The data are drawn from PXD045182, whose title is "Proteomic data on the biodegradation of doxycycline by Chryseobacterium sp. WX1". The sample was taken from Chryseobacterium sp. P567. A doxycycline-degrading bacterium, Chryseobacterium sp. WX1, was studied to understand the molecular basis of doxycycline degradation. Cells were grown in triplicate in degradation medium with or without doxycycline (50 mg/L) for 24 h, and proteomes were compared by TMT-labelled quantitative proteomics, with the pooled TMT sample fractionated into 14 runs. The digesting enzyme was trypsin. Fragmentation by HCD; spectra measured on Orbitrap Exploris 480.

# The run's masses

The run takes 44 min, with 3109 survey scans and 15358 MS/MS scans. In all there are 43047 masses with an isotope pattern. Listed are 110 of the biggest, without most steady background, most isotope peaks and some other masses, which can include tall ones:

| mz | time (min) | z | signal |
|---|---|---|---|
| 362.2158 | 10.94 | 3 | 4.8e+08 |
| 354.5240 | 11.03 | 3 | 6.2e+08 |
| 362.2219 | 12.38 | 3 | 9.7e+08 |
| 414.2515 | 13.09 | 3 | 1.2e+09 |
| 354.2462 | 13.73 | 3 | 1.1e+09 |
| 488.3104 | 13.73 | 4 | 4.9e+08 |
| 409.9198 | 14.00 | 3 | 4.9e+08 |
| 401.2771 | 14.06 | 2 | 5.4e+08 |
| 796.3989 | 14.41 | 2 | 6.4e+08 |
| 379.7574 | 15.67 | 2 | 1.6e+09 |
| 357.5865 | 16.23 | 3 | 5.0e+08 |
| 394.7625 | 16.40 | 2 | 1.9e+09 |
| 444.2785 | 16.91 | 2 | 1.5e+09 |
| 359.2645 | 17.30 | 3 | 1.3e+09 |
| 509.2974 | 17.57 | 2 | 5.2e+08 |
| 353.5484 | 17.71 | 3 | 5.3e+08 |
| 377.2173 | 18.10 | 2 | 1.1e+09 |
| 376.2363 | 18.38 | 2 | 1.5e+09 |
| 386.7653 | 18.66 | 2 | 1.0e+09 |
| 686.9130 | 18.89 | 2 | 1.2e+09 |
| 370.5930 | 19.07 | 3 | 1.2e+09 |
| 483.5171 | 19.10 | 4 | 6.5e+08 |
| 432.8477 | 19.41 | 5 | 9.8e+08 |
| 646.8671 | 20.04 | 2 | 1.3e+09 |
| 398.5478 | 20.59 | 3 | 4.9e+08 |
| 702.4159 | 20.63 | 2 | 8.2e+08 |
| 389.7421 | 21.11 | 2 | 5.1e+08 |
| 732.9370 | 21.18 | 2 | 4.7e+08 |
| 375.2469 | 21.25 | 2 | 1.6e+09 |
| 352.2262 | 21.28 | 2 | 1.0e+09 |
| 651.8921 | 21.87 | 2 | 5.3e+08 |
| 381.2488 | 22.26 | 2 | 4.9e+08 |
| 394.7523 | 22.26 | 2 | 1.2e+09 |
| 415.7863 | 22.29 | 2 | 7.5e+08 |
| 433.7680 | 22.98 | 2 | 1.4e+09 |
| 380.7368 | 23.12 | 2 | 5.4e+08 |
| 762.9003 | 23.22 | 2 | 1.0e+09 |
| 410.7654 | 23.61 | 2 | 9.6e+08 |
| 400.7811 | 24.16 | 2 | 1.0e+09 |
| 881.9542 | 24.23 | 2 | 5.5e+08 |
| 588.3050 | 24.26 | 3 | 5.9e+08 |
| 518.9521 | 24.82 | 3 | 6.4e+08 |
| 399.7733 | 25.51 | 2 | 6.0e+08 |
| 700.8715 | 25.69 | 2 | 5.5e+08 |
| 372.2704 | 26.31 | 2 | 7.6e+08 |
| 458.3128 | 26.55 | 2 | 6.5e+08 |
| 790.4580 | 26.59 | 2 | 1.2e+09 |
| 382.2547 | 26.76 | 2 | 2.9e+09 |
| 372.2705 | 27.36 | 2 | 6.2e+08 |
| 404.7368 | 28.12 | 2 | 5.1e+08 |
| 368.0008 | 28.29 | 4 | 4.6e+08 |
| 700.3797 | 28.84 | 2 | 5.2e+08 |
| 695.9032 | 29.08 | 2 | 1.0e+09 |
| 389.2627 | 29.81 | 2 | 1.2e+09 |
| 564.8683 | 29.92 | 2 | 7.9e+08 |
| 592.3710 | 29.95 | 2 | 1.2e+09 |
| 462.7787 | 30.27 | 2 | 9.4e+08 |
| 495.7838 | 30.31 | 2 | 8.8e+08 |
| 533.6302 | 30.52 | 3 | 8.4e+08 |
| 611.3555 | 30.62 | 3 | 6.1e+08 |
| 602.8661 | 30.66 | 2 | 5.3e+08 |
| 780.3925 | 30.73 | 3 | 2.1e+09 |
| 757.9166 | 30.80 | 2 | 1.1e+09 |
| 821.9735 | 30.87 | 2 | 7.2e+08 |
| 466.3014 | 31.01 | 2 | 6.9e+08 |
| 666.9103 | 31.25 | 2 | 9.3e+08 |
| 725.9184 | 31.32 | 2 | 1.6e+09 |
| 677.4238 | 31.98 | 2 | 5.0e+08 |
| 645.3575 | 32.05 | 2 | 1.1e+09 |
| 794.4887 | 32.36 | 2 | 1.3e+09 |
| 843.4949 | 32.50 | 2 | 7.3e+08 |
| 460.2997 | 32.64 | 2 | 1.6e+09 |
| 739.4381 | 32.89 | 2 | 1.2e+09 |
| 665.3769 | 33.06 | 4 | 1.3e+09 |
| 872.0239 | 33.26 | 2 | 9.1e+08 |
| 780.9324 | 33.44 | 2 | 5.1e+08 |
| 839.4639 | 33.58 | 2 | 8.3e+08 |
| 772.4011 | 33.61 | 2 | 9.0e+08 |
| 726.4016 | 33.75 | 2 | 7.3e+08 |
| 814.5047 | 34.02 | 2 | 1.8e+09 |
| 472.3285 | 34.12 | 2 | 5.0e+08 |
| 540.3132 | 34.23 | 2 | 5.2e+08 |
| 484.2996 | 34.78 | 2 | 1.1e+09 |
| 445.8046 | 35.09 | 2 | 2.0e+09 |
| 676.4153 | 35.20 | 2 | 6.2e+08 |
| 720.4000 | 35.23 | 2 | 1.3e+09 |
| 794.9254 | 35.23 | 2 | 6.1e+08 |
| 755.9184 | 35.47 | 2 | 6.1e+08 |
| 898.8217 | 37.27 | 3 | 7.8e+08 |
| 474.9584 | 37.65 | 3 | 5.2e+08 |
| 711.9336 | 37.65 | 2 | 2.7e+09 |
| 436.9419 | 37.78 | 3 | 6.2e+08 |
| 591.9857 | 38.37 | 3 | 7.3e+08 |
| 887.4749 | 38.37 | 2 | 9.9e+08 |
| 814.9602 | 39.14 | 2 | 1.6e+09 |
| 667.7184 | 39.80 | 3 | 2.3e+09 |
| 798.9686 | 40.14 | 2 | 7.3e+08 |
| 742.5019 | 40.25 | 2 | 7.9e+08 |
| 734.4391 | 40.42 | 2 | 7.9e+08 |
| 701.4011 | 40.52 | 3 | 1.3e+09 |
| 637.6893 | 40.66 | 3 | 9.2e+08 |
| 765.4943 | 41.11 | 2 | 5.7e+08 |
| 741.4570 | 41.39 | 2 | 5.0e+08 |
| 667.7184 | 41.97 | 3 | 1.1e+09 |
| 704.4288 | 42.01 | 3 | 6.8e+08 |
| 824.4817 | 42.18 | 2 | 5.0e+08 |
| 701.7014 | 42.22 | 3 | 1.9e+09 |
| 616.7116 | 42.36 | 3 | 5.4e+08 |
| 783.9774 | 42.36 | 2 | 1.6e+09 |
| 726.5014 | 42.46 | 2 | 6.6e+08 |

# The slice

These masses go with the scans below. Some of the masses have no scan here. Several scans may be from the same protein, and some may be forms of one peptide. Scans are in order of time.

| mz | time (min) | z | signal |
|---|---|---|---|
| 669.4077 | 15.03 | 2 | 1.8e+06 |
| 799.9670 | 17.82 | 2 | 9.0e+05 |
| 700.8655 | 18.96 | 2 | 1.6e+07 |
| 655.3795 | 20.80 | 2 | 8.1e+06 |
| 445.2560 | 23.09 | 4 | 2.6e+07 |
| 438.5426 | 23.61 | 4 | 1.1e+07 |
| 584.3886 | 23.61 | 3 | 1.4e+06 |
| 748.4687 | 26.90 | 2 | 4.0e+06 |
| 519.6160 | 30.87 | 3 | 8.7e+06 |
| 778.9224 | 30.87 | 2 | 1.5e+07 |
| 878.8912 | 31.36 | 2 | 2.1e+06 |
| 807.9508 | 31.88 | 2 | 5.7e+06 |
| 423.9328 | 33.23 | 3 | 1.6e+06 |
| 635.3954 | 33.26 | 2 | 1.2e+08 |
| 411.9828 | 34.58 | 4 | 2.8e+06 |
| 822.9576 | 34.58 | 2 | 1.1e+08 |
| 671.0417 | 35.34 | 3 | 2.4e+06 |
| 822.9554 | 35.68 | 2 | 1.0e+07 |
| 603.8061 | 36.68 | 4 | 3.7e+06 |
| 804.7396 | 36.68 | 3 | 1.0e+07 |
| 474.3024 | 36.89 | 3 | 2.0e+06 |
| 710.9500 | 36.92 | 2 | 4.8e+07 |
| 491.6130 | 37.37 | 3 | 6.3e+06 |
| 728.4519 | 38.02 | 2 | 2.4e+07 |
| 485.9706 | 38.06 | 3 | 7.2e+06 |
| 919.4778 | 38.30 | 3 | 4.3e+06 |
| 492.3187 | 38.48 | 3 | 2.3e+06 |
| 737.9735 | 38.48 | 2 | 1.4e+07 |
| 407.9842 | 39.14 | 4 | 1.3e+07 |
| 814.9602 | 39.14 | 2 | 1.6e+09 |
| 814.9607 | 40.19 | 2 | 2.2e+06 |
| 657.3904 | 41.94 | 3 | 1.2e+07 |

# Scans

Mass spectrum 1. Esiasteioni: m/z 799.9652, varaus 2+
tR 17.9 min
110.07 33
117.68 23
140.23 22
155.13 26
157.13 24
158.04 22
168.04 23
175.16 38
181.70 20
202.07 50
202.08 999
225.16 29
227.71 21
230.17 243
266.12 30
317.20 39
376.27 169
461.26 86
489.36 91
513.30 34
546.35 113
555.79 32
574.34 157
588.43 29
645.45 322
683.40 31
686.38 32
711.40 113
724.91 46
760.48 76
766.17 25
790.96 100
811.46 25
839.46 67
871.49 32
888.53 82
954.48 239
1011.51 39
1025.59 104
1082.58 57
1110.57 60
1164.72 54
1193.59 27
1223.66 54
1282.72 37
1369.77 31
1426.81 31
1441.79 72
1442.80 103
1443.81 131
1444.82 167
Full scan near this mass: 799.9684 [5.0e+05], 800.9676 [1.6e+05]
Candidates:
* (+229.16)-SSGIHQDGVIK(+229.16) [almost certain]
Annotated peaks:
645.45 y4
230.17 intact tag
954.48 b7
376.27 y1
574.34 b4
546.35 a4
711.40 b5
1025.59 y7
790.96 precursor-H2O^2
489.36 y2
461.26 b3
888.53 y6
760.48 y5
839.46 b6
1110.57 b9
1082.58 a9
1223.66 b10
317.20 b1
1011.51 b8
1282.72 y10
513.30 y7^2
110.07 imm H
555.79 b9^2
683.40 a5
266.12 HQ internal
588.43 y3
811.46 a6

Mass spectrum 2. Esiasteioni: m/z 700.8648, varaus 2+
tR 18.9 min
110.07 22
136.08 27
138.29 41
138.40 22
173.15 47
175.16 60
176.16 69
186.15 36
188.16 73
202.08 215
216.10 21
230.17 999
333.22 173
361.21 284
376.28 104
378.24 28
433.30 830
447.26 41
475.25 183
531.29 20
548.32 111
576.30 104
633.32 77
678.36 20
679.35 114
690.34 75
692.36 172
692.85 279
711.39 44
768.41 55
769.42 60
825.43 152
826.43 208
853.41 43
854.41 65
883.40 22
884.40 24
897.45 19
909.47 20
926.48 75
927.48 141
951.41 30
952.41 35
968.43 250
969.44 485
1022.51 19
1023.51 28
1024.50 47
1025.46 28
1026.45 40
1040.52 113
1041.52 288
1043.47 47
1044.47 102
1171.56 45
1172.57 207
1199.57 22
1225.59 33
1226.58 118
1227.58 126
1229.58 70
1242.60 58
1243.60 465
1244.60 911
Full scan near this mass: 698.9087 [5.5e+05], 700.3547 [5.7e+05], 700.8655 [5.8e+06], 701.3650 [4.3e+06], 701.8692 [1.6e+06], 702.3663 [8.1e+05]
Candidates:
* (+229.16)-MNTGGYDGK(+229.16) [almost certain]
Annotated peaks:
230.17 intact tag
433.30 y2
361.21 b1
968.43 b7
475.25 b2
333.22 a1
825.43 y6
1040.52 y8
548.32 y3
576.30 b3
376.28 y1
633.32 b4
690.34 b5
926.48 y7
768.41 y5
711.39 y4
853.41 b6
447.26 a2
952.41 b7-NH3 isotope
951.41 b7-NH3
1025.46 b8
136.08 imm Y
216.10 TGG internal
531.29 y3-NH3
1022.51 y8-H2O

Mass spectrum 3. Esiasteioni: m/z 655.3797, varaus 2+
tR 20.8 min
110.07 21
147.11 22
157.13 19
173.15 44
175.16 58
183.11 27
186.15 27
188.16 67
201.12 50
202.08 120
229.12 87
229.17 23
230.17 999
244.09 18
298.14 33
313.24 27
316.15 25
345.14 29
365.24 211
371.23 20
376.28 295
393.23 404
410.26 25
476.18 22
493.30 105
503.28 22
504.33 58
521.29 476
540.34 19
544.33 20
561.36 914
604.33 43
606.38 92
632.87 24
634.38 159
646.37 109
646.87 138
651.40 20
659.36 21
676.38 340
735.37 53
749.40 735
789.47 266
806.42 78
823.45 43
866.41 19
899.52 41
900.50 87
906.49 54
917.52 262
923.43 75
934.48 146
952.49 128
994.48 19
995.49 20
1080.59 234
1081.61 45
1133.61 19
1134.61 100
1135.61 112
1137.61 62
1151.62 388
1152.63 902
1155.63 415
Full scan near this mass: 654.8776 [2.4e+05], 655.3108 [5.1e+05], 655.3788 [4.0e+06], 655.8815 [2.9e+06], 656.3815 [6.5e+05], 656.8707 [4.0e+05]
Candidates:
* (+229.16)-YQIDGQK(+229.16) [almost certain]
Annotated peaks:
230.17 intact tag
561.36 y3
749.40 b4
521.29 b2
393.23 b1
676.38 y4
376.28 y1
789.47 y5
917.52 y6
365.24 a1
634.38 b3
934.48 b6
646.87 precursor-NH3^2
646.37 precursor-H2O^2
493.30 a2
606.38 a3
900.50 y6-NH3
229.12 ID internal
806.42 b5
504.33 y2
906.49 a6
201.12 ID-CO internal
899.52 y6-H2O
503.28 b2-H2O
659.36 y4-NH3
544.33 y3-NH3

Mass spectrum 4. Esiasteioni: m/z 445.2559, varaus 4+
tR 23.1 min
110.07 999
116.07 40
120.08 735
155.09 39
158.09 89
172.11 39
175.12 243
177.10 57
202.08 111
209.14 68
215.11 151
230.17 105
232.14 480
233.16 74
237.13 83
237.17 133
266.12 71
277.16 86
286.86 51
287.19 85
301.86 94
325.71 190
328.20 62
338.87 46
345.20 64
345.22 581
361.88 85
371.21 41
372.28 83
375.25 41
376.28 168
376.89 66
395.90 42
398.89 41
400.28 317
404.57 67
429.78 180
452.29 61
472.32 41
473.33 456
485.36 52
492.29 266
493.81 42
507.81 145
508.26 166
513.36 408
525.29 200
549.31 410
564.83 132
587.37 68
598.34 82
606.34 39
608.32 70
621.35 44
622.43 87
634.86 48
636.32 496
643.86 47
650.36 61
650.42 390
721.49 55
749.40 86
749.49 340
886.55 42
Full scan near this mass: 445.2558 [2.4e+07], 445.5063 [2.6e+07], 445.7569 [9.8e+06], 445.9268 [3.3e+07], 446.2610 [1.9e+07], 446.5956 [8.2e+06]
Candidates:
* (+229.16)-GLLHVHQNTGFIGR [almost certain]
Annotated peaks:
110.07 imm H
120.08 imm F
345.22 y3
232.14 y2
549.31 y5
513.36 b3
650.42 b4
749.49 b5
400.28 b2
492.29 y4
175.12 y1
325.71 b4^2
215.11 y2-NH3
507.81 b7^2
564.83 b8^2
230.17 intact tag
158.09 y1-NH3
622.43 a4
287.19 b1
237.13 HV internal
372.28 a2
266.12 HQ internal
209.14 HV-CO internal
376.89 b8^3
328.20 y3-NH3
650.36 y6
721.49 a5
485.36 a3
634.86 b10-H2O^2
643.86 b10^2
338.87 b7^3
886.55 b6
375.25 b5^2
606.34 b9-H2O^2

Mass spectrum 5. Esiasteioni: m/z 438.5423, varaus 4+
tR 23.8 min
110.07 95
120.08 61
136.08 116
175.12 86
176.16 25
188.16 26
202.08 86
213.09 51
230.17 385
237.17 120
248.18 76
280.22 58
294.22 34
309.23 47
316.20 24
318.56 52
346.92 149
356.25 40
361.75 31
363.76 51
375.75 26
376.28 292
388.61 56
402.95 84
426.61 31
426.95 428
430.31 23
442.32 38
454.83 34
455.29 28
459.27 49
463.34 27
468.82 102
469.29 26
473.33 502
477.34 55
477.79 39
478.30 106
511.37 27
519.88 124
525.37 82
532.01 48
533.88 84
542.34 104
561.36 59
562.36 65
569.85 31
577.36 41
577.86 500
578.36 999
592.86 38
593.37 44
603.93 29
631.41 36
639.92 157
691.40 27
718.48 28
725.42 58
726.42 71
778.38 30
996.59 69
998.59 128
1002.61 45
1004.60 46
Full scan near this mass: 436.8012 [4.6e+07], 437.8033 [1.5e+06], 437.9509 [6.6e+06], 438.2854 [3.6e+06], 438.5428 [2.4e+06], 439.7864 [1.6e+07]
Candidates:
* (+229.16)-K(+229.16)RPLLPDPK(+229.16) [highly likely]
Annotated peaks:
473.33 y2
426.95 b7^3
230.17 intact tag
376.28 y1
639.92 b7^2
237.17 y2^2
468.82 b4-NH3^2
533.88 b5^2
525.37 b5-NH3^2
388.61 b6^3
477.34 b4^2
318.56 b4^3
363.76 b2-NH3^2
356.25 b5^3
631.41 b7-NH3^2
294.22 b1^2

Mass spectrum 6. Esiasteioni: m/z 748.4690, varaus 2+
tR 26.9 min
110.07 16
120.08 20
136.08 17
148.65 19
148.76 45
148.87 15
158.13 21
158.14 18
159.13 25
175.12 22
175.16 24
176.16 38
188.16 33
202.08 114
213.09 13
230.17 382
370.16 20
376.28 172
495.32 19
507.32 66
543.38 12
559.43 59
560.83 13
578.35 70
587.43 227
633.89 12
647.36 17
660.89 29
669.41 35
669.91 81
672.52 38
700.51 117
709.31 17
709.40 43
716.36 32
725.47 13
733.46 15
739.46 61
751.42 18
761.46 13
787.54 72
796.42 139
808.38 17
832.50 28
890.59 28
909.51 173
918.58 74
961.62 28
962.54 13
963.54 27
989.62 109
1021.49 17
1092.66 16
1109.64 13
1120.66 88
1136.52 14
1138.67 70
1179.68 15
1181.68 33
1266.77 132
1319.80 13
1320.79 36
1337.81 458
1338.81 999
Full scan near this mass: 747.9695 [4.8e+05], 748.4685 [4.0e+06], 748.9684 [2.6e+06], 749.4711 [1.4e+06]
Candidates:
* (+229.16)-K(+229.16)ISMAMK(+229.16) [almost certain]
Annotated peaks:
230.17 intact tag
587.43 b1
909.51 y6
376.28 y1
796.42 y5
700.51 b2
989.62 b5
1120.66 b6
918.58 b4
787.54 b3
578.35 y3
507.32 y2
739.46 precursor-H2O^2
559.43 a1
709.40 y4
672.52 a2
961.62 a5
890.59 a4
495.32 b5^2
1092.66 a6
560.83 b6^2

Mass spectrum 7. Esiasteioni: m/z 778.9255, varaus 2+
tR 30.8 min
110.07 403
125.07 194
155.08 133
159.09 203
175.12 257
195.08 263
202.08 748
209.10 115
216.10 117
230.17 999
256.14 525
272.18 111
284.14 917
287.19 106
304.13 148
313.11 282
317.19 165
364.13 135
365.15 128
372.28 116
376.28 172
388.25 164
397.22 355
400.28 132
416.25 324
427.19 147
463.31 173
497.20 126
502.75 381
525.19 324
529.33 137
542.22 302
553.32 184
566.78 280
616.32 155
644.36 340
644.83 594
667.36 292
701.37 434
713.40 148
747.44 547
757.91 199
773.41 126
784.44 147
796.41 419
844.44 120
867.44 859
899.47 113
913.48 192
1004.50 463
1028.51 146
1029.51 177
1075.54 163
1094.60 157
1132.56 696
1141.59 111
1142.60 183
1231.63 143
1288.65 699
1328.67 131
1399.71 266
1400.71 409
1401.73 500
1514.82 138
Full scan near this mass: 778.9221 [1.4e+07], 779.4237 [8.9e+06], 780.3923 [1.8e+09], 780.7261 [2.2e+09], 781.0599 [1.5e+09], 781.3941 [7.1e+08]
Candidates:
* (+229.16)-WIDEASYSK(+229.16) [highly likely]
Annotated peaks:
230.17 intact tag
644.36 b3
416.25 b1
159.09 imm W
913.48 y6
1029.51 y7 isotope
463.31 y2
376.28 y1
388.25 a1
713.40 y4
784.44 y5
1028.51 y7
529.33 b2
773.41 b4
844.44 b5
1141.59 y8

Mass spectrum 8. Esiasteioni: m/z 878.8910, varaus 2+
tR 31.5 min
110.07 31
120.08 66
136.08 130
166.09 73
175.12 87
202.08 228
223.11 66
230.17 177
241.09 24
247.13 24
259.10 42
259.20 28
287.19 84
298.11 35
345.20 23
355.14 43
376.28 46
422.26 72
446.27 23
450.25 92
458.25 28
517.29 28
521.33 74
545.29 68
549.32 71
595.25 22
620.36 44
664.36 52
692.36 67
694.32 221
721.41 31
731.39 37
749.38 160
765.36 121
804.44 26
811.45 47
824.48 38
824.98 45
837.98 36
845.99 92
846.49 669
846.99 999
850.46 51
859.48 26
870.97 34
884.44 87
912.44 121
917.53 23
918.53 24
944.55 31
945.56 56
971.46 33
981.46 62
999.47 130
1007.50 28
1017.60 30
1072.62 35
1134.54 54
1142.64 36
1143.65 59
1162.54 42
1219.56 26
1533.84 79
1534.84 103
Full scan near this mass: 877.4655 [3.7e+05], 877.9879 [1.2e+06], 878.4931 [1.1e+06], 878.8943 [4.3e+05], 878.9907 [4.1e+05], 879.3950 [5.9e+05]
Candidates:
* (+229.16)-GGGGSFGYSYGGGSGGGF [almost certain]
Annotated peaks:
230.17 intact tag
749.38 b7
999.47 b9
136.08 imm Y
912.44 b8
884.44 a8
287.19 b1
166.09 y1
545.29 b5
692.36 b6
120.08 imm F
223.11 y2
981.46 b9-H2O
1134.54 a10
664.36 a6
1162.54 b10
259.10 GGGS internal
458.25 b4
259.20 a1
517.29 a5
1219.56 b11
595.25 y8

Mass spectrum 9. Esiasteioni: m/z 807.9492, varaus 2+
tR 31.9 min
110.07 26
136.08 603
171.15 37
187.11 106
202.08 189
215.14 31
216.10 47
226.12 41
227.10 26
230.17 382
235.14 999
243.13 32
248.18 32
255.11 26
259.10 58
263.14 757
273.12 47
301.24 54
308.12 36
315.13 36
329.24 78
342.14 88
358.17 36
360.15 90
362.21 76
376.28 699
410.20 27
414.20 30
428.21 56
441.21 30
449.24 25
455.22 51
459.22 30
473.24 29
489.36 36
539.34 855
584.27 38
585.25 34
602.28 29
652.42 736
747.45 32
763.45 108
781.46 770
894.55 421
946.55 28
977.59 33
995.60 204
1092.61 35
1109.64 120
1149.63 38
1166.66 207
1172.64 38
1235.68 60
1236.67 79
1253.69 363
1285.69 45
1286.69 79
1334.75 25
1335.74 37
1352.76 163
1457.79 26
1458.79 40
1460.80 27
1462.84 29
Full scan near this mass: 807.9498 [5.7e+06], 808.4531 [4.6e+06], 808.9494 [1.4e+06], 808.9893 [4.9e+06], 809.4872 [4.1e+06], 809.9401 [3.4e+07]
Candidates:
* YVVSGNTLELYK(+229.16) [almost certain]
Annotated peaks:
235.14 a2
539.34 y2
781.46 y4
263.14 b2
652.42 y3
376.28 y1
136.08 imm Y
894.55 y5
230.17 intact tag
1253.69 y9
1166.66 y8
995.60 y6
1352.76 y10
1109.64 y7
763.45 y4-H2O
187.11 VS internal
360.15 SGNT internal
1236.67 y9-NH3
362.21 b3
1235.68 y9-H2O
259.10 SGN internal
273.12 GNT internal
216.10 NT internal
1149.63 y8-NH3
1335.74 y10-NH3
358.17 VSGN internal
1092.61 y7-NH3
977.59 y6-H2O
243.13 LE internal
215.14 TL internal
255.11 GNT-H2O internal
449.24 b4
1334.75 y10-H2O

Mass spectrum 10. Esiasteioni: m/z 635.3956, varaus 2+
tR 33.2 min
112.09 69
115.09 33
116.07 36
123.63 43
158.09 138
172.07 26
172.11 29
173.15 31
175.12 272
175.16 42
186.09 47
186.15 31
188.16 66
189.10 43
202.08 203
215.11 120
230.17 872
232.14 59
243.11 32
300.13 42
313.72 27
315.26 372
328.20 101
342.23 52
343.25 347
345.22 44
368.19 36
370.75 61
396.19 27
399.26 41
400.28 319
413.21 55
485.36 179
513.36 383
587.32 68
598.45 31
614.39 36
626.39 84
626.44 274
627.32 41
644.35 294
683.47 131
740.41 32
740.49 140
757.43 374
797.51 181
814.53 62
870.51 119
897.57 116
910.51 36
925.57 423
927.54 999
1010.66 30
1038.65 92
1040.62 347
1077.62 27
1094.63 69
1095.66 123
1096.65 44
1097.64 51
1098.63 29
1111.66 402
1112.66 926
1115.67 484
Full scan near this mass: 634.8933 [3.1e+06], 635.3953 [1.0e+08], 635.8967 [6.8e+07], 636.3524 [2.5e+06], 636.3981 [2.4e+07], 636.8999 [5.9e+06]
Candidates:
* (+229.16)-IGILGGGQLGR [almost certain]
Annotated peaks:
927.54 y10
230.17 intact tag
925.57 b8
513.36 b3
757.43 y8
315.26 a1
343.25 b1
400.28 b2
644.35 y7
626.44 b4
175.12 y1
797.51 b7
485.36 a3
740.49 b6
158.09 y1-NH3
683.47 b5
215.11 y2-NH3
870.51 y9
897.57 a8
328.20 y3-NH3
1038.65 b9
626.39 precursor-H2O^2
112.09 imm R-NH3
587.32 y6
232.14 y2
186.09 GQ internal
345.22 y3
300.13 GGGQ internal
627.32 y7-NH3
910.51 y10-NH3
740.41 y8-NH3
243.11 GGQ internal
598.45 a4
1010.66 a9
172.07 GGG internal

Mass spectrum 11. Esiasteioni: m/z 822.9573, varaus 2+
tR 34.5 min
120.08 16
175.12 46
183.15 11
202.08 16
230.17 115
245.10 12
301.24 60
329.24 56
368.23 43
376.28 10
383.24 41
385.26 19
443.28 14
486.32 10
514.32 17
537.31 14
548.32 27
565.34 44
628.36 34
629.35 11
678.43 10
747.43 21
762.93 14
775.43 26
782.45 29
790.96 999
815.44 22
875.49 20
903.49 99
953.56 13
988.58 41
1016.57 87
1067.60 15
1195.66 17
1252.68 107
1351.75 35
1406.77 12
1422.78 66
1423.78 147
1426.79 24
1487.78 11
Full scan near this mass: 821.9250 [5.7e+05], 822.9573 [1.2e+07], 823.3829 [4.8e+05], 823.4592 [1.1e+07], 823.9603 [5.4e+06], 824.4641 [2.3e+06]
Candidates:
* (+229.16)-VGGANFQIPM(+15.99)PIR [almost certain]
Annotated peaks:
790.96 precursor-CH4SO^2
230.17 intact tag
1252.68 y12-CH4SO
903.49 b7
1016.57 b8
301.24 a1
329.24 b1
175.12 y1
565.34 y5-CH4SO
368.23 y3-NH3
988.58 a8
628.36 b5
775.43 b6
747.43 a6
875.49 a7
385.26 y3
1195.66 y11-CH4SO
514.32 b4
120.08 imm F
1067.60 y9-CH4SO
443.28 b3
953.56 y8-CH4SO
629.35 y5
486.32 a4
678.43 y6-CH4SO

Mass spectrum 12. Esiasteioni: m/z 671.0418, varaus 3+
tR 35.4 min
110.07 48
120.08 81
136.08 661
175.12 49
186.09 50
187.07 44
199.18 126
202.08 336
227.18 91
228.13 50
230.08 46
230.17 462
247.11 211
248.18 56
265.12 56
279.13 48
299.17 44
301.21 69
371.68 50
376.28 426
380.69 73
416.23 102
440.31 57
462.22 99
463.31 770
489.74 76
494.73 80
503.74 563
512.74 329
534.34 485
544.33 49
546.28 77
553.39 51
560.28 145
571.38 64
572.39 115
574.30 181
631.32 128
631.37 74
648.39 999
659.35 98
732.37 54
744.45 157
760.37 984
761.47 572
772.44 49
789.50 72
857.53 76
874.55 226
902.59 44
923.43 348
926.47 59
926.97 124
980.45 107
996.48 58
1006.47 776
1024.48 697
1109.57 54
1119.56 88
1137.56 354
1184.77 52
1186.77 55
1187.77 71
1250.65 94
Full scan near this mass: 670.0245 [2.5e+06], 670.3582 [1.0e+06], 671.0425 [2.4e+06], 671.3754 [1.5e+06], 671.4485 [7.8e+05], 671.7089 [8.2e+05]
Candidates:
* (+229.16)-ADGTGEYTIILNASK(+229.16) [almost certain]
Annotated peaks:
648.39 y4
760.37 b6
1006.47 b8-H2O
463.31 y2
1024.48 b8
136.08 imm Y
761.47 y5
534.34 y3
230.17 intact tag
376.28 y1
1137.56 b9
923.43 b7
874.55 y6
247.11 YT-H2O internal
574.30 b4
744.45 y5-NH3
631.32 b5
199.18 II-CO internal
416.23 b2
1250.65 b10
227.18 II internal
1119.56 b9-H2O
857.53 y6-NH3
631.37 y4-NH3
301.21 b1
996.48 a8
265.12 YT internal
732.37 a6
1109.57 a9
228.13 LN internal
186.09 NA internal
299.17 LNA internal
187.07 GE internal

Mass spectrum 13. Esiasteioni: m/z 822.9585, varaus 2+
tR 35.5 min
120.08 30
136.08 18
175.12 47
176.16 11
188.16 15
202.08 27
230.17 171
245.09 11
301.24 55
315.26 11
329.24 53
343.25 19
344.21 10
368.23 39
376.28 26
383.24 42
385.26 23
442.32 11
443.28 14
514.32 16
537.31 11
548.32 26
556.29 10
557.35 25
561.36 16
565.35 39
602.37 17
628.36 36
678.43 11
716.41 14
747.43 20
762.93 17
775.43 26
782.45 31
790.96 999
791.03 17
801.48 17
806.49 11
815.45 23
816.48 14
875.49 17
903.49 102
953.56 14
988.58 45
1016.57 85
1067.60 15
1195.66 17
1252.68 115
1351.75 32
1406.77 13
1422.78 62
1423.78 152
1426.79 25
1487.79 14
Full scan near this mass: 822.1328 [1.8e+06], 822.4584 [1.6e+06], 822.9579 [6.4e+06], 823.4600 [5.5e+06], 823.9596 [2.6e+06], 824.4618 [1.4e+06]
Same precursor as scan 11. Shared peaks include scan 11's b3, b4, b5, b6, b7, b8, y1 and y3.
Candidates:
* (+229.16)-VGGANFQIPM(+15.99)PIR [almost certain]
Annotated peaks:
790.96 precursor-CH4SO^2
230.17 intact tag
1252.68 y12-CH4SO
903.49 b7
1016.57 b8
301.24 a1
329.24 b1
175.12 y1
988.58 a8
565.35 y5-CH4SO
368.23 y3-NH3
628.36 b5
120.08 imm F
775.43 b6
385.26 y3
747.43 a6
1195.66 y11-CH4SO
875.49 a7
514.32 b4
1067.60 y9-CH4SO
953.56 y8-CH4SO
443.28 b3
678.43 y6-CH4SO
806.49 y7-CH4SO

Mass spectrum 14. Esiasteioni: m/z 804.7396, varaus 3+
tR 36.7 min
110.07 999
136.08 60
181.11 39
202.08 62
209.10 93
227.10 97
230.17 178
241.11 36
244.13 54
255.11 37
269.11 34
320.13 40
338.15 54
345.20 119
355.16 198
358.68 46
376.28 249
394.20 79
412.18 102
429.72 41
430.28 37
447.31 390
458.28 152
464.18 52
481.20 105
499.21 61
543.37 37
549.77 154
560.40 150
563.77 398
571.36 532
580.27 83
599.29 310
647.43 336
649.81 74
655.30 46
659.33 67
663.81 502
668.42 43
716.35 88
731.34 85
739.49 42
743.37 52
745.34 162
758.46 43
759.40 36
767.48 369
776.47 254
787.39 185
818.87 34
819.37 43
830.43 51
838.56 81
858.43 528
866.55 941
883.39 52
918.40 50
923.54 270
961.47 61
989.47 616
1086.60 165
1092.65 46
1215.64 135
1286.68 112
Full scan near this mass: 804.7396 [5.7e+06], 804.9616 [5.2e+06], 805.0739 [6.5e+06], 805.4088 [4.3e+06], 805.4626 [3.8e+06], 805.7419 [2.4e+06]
Candidates:
* (+229.16)-DWQGAAMHAEYFESIAK(+229.16) [almost certain]
Annotated peaks:
110.07 imm H
989.47 b7
858.43 b6
663.81 b10^2
563.77 b8^2
447.31 y2
647.43 y4
599.29 b9^2
923.54 y6
776.47 y5
376.28 y1
787.39 b5
230.17 intact tag
1086.60 y7
745.34 b11^2
560.40 y3
1215.64 y8
345.20 b1
1286.68 y9
209.10 HA internal
716.35 b4
659.33 b3
961.47 a7
136.08 imm Y
338.15 HAE internal
883.39 b13^2
830.43 a6
918.40 b14-NH3^2
758.46 y5-H2O
819.37 b12^2 isotope
320.13 HAE-H2O internal
181.11 HA-CO internal
430.28 y2-NH3
543.37 y3-NH3
241.11 MH-CO internal
759.40 a5
269.11 MH internal
818.87 b12^2

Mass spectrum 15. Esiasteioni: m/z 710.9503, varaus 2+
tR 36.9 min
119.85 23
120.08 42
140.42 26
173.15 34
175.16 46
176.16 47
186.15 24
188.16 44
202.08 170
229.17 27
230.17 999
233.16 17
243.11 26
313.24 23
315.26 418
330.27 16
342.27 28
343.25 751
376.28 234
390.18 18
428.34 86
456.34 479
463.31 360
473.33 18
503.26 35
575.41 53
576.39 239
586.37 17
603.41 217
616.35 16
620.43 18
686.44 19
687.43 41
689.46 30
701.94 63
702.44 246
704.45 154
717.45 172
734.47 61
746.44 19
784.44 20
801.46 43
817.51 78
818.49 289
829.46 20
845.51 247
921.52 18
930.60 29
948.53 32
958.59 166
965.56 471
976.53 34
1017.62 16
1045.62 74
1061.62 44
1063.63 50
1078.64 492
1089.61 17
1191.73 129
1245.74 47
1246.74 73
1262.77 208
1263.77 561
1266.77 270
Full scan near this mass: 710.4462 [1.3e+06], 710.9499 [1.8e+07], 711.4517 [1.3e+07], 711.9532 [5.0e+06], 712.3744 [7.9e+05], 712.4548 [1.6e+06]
Candidates:
* (+229.16)-IIFNQLSK(+229.16) [almost certain]
Annotated peaks:
230.17 intact tag
343.25 b1
1078.64 y7
456.34 b2
965.56 y6
315.26 a1
463.31 y2
818.49 y5
845.51 b5
702.44 precursor-NH3^2
576.39 y3
376.28 y1
603.41 b3
717.45 b4
958.59 b6
704.45 y4
428.34 a2
817.51 a5
1045.62 b7
701.94 precursor-H2O^2
575.41 a3
1061.62 y7-NH3
801.46 y5-NH3
120.08 imm F
687.43 y4-NH3
503.26 IFNQ internal
948.53 y6-NH3
689.46 a4
243.11 NQ internal
686.44 y4-H2O
390.18 FNQ internal

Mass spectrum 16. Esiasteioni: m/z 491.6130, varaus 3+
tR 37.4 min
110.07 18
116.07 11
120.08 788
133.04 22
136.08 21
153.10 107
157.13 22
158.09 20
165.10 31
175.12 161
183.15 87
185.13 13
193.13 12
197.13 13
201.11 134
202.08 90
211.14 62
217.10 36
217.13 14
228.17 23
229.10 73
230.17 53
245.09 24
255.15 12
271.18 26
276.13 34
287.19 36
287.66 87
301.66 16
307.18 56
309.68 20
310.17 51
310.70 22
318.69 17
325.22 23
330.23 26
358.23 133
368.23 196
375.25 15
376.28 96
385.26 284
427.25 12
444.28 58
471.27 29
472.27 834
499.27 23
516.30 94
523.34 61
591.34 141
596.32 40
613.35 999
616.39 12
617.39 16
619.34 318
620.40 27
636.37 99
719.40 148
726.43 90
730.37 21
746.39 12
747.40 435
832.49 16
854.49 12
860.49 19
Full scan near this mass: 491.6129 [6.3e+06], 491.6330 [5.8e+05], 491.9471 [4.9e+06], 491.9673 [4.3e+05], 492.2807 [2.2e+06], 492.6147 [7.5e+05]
Candidates:
* (+229.16)-GANFQIPMPIR [almost certain]
Annotated peaks:
613.35 y5
472.27 b3
120.08 imm F
747.40 b5
619.34 b4
385.26 y3
368.23 y3-NH3
175.12 y1
719.40 a5
591.34 a4
201.11 PM-CO internal
358.23 b2
516.30 y4
726.43 y6
183.15 IP-CO internal
229.10 PM internal
211.14 IP internal
444.28 a3
307.18 y5^2
230.17 intact tag
596.32 y5-NH3
287.19 b1
276.13 FQ internal
271.18 y2-NH3
330.23 a2
499.27 y4-NH3
730.37 b5-NH3
158.09 y1-NH3
860.49 b6
832.49 a6
854.49 y7
193.13 y3^2

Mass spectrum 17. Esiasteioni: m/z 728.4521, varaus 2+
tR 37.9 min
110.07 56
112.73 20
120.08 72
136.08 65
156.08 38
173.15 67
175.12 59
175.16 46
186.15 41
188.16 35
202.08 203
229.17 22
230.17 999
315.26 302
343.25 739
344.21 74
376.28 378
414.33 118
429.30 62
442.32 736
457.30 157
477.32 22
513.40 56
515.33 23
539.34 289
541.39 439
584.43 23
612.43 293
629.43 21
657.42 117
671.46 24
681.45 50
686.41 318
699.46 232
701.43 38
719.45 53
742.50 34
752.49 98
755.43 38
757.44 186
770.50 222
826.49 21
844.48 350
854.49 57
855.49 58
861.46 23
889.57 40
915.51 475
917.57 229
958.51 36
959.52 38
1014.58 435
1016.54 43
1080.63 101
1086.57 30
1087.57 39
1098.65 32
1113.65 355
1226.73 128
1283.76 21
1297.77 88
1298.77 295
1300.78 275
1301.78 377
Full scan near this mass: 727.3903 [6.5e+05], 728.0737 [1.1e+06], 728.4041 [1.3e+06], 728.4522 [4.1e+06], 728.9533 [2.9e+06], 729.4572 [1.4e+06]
Candidates:
* (+229.16)-LVVASAFYK(+229.16) [almost certain]
Annotated peaks:
230.17 intact tag
343.25 b1
442.32 b2
915.51 y6
541.39 b3
1014.58 y7
376.28 y1
1113.65 y8
844.48 y5
686.41 y3
315.26 a1
612.43 b4
539.34 y2
699.46 b5
917.57 b7
770.50 b6
757.44 y4
414.33 a2
1080.63 b8
752.49 b6-H2O
120.08 imm F
136.08 imm Y
513.40 a3
719.45 precursor-H2O^2
681.45 b5-H2O
889.57 a7
742.50 a6
671.46 a5
584.43 a4

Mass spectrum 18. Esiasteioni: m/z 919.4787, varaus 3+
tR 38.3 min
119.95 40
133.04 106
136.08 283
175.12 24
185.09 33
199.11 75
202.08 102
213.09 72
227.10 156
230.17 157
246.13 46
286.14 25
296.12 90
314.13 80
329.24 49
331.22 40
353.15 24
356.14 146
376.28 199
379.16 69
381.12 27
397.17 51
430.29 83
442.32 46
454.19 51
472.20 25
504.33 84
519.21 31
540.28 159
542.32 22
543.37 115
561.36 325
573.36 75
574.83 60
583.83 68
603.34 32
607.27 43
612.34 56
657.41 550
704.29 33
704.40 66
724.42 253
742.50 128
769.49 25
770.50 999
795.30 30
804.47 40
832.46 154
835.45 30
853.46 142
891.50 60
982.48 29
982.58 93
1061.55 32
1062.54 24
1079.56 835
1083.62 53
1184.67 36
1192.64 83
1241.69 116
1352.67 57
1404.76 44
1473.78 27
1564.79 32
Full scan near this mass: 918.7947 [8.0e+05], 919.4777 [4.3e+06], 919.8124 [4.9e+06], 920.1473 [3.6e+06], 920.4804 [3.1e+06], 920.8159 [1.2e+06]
Candidates:
* (+229.16)-TVLNIPDTTGYC(+57.02)LPEEYGQK(+229.16) [almost certain]
Annotated peaks:
770.50 b5
1079.56 y7
657.41 b4
561.36 y3
136.08 imm Y
724.42 y4
376.28 y1
540.28 y7^2
230.17 intact tag
227.10 PE internal
356.14 PEE internal
853.46 y5
742.50 a5
1241.69 b10
543.37 b3
133.04 imm C(cam)
982.58 b7
296.12 PDT-H2O internal
504.33 y2
1192.64 y8
430.29 b2
314.13 PDT internal
199.11 PE-CO internal
213.09 PD internal
1352.67 y9
1083.62 b8
1404.76 b11
331.22 b1
1184.67 b9
185.09 PD-CO internal
704.29 PEEYGQ internal
1564.79 b12
1061.55 y7-H2O
519.21 PEEY internal
835.45 y5-H2O
381.12 GYC(+57.02) internal
472.20 PDTTG internal
1062.54 y7-NH3

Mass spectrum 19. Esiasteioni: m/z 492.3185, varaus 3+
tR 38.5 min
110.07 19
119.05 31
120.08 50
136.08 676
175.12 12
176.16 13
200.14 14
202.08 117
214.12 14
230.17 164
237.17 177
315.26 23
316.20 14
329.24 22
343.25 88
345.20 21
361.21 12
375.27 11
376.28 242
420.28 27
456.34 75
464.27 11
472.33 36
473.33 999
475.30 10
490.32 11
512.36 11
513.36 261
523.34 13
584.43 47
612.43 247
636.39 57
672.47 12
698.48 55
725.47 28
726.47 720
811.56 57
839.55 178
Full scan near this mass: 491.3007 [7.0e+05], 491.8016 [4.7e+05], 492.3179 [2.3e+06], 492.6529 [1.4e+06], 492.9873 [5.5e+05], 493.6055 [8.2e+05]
Candidates:
* (+229.16)-LIGVNLYPK(+229.16) [almost certain]
Annotated peaks:
473.33 y2
726.47 b5
136.08 imm Y
513.36 b3
612.43 b4
376.28 y1
839.55 b6
237.17 y2^2
230.17 intact tag
343.25 b1
456.34 b2
636.39 y3
811.56 a6
698.48 a5
584.43 a4
315.26 a1
214.12 VN internal

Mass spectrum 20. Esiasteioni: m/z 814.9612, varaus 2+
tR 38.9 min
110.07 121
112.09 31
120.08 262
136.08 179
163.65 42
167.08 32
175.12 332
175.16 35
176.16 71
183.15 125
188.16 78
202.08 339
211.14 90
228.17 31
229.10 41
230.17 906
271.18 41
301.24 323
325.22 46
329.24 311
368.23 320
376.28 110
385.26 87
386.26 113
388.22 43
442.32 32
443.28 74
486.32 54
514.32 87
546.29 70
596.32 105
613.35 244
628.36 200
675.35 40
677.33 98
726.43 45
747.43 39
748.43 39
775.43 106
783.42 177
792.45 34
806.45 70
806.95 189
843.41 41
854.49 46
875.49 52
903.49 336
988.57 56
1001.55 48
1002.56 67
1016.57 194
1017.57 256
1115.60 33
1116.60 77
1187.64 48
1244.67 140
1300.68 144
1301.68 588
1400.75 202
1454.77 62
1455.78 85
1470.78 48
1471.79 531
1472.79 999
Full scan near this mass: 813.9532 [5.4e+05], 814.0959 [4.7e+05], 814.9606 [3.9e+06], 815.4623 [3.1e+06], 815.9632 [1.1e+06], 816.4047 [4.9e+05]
Compared with scan 11, this peptide measures about 15.99 Da lighter. Shared peaks include scan 11's b3, b4, b5, b6, b7, b8, y1 and y3. Shifted by that mass: scan 11's y5 to 613.35.
Candidates:
* (+229.16)-VGGANFQIPMPIR [almost certain]
Annotated peaks:
230.17 intact tag
903.49 b7
175.12 y1
301.24 a1
368.23 y3-NH3
329.24 b1
120.08 imm F
613.35 y5
628.36 b5
1016.57 b8
1300.68 y12
1244.67 b10
386.26 b2
775.43 b6
596.32 y5-NH3
385.26 y3
514.32 b4
443.28 b3
806.45 precursor-NH3^2
988.57 a8
486.32 a4
875.49 a7
1001.55 y8
854.49 y7
726.43 y6
271.18 y2-NH3
747.43 a6
1115.60 y9
112.09 imm R-NH3

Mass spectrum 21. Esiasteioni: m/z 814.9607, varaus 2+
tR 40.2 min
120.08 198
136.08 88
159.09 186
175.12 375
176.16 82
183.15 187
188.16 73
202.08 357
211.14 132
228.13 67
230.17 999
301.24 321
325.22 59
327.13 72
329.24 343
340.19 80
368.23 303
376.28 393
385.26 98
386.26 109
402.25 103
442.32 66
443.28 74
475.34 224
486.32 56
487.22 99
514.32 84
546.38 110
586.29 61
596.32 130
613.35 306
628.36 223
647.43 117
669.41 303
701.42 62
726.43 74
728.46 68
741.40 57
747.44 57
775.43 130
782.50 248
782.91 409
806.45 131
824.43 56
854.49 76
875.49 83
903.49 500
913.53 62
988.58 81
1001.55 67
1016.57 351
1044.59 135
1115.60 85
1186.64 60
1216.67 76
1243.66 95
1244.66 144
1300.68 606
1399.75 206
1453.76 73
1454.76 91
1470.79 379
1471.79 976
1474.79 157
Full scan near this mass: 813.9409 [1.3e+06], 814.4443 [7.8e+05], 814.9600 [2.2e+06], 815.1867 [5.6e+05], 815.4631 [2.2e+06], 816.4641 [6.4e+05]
The same precursor as scan 20. Shared peaks include that scan's y1, y3, y5, y6, y7, y8, y9 and y12.
Candidates:
* (+229.16)-VGGANFQIPMPIR [almost certain]
Annotated peaks:
230.17 intact tag
1300.68 y12
903.49 b7
175.12 y1
1016.57 b8
329.24 b1
301.24 a1
613.35 y5
368.23 y3-NH3
628.36 b5
120.08 imm F
183.15 IP-CO internal
1244.66 b10
211.14 IP internal
806.45 precursor-NH3^2
775.43 b6
596.32 y5-NH3
386.26 b2
385.26 y3
1243.66 y11
1115.60 y9
514.32 b4
875.49 a7
988.58 a8
1216.67 a10
854.49 y7
726.43 y6
443.28 b3
1001.55 y8
1186.64 y10
747.44 a6
486.32 a4

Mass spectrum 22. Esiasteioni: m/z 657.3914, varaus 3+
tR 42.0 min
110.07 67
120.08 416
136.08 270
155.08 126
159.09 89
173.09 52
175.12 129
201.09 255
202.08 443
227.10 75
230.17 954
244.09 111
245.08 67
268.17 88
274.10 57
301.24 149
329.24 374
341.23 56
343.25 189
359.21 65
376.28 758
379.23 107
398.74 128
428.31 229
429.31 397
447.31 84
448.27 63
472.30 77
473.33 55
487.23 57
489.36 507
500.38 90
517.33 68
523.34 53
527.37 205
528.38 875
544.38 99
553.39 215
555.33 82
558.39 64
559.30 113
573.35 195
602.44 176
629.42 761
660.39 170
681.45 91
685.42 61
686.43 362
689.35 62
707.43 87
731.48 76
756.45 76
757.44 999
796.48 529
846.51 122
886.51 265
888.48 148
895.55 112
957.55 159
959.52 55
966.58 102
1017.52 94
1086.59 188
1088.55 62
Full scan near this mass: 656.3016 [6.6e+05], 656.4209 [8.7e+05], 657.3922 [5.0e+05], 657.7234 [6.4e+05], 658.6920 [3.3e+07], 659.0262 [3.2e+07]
Candidates:
* (+229.16)-LPIQDVASADELLK(+229.16) [almost certain]
Annotated peaks:
230.17 intact tag
376.28 y1
796.48 b5
489.36 y2
553.39 b3
343.25 b1
602.44 y3
846.51 y5
895.55 b6
966.58 b7
681.45 b4
731.48 y4
274.10 SAD internal

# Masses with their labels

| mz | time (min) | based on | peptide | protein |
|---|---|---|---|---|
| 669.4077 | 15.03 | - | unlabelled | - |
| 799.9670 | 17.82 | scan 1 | (+229.16)-SSGIHQDGVIK(+229.16) | 2-isopropylmalate synthase (A0A411DMU7) |
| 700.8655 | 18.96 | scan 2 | (+229.16)-MNTGGYDGK(+229.16) | purK |
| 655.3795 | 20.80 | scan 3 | (+229.16)-YQIDGQK(+229.16) | Dihydrofolate synthase/folylpolyglutamate synthase (A0A411DRZ6) |
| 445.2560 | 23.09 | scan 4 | (+229.16)-GLLHVHQNTGFIGR | Dihydrofolate synthase/folylpolyglutamate synthase (A0A411DRZ6) |
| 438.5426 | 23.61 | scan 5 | (+229.16)-K(+229.16)RPLLPDPK(+229.16) | rpsG |
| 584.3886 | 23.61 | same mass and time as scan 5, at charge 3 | (+229.16)-K(+229.16)RPLLPDPK(+229.16) | rpsG |
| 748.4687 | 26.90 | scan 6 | (+229.16)-K(+229.16)ISMAMK(+229.16) | rpsG |
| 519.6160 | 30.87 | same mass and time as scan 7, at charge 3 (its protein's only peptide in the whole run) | (+229.16)-WIDEASYSK(+229.16) | Uncharacterized protein (A0A411DQB8) (rests on one peptide) |
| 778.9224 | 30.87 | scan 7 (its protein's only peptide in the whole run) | (+229.16)-WIDEASYSK(+229.16) | Uncharacterized protein (A0A411DQB8) (rests on one peptide) |
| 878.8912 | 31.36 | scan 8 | (+229.16)-GGGGSFGYSYGGGSGGGF | KRT9 of Homo sapiens (or a close relative), a contaminant |
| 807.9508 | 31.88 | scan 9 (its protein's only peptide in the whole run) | YVVSGNTLELYK(+229.16) | META domain-containing protein (A0A411DMH5) (rests on one peptide) |
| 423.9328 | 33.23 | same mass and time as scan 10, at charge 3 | (+229.16)-IGILGGGQLGR | purK |
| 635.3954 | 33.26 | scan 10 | (+229.16)-IGILGGGQLGR | purK |
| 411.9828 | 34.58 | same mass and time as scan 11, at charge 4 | (+229.16)-VGGANFQIPM(+15.99)PIR | rpsG |
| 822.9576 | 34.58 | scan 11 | (+229.16)-VGGANFQIPM(+15.99)PIR | rpsG |
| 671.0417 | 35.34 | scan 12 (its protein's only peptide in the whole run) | (+229.16)-ADGTGEYTIILNASK(+229.16) | Lipoprotein (A0AAD1DVR1) (rests on one peptide) |
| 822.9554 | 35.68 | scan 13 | (+229.16)-VGGANFQIPM(+15.99)PIR | rpsG |
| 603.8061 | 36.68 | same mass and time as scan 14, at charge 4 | (+229.16)-DWQGAAMHAEYFESIAK(+229.16) | PorV/PorQ family protein (A0A0N0IUH9) |
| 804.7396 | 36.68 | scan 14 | (+229.16)-DWQGAAMHAEYFESIAK(+229.16) | PorV/PorQ family protein (A0A0N0IUH9) |
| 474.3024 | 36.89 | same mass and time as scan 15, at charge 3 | (+229.16)-IIFNQLSK(+229.16) | Methylmalonyl-CoA mutase (A0A411DI95) |
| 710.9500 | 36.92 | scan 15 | (+229.16)-IIFNQLSK(+229.16) | Methylmalonyl-CoA mutase (A0A411DI95) |
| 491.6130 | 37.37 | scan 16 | (+229.16)-GANFQIPMPIR | rpsG |
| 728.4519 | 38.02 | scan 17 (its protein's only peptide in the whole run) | (+229.16)-LVVASAFYK(+229.16) | Alpha/beta hydrolase (A0A411DM94) (rests on one peptide) |
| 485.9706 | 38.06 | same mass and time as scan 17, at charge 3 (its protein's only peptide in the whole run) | (+229.16)-LVVASAFYK(+229.16) | Alpha/beta hydrolase (A0A411DM94) (rests on one peptide) |
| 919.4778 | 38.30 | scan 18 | (+229.16)-TVLNIPDTTGYC(+57.02)LPEEYGQK(+229.16) | 2-isopropylmalate synthase (A0A411DMU7) |
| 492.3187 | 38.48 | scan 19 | (+229.16)-LIGVNLYPK(+229.16) | Methylmalonyl-CoA mutase (A0A411DI95) |
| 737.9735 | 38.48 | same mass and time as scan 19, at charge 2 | (+229.16)-LIGVNLYPK(+229.16) | Methylmalonyl-CoA mutase (A0A411DI95) |
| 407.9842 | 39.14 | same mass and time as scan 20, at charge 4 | (+229.16)-VGGANFQIPMPIR | rpsG |
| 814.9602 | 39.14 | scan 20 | (+229.16)-VGGANFQIPMPIR | rpsG |
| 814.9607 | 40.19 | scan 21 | (+229.16)-VGGANFQIPMPIR | rpsG |
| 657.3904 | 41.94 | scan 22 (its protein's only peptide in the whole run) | (+229.16)-LPIQDVASADELLK(+229.16) | Cation:dicarboxylase symporter family transporter (A0A411DJG8) (rests on one peptide) |

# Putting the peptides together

- Scans 1 and 18: 2 peptides of 2-isopropylmalate synthase (EU348_10975, A0A411DMU7, Chryseobacterium indologenes). These scans cover residues 165-184 and 296-306 of its 387 residues.
- Scans 2 and 10: 2 peptides of N5-carboxyaminoimidazole ribonucleotide synthase (purK, A0AAD0YS63, Chryseobacterium indologenes). These scans cover residues 3-13 and 136-144 of its 370 residues.
- Scans 3 and 4: 2 peptides of Dihydrofolate synthase/folylpolyglutamate synthase (EU348_18940, A0A411DRZ6, Chryseobacterium indologenes). These scans cover residues 20-26 and 270-283 of its 414 residues.
- Scans 5, 6, 11, 13, 16, 20 and 21: 4 peptides of Small ribosomal subunit protein uS7 (rpsG, A0A1Z3W7D7, Chryseobacterium indologenes). These scans cover residues 8-16, 82-94 and 98-104 of its 158 residues.
- Scans 15 and 19: 2 peptides of Methylmalonyl-CoA mutase (EU348_02570, A0A411DI95, Chryseobacterium indologenes). These scans cover residues 201-208 and 353-361 of its 387 residues.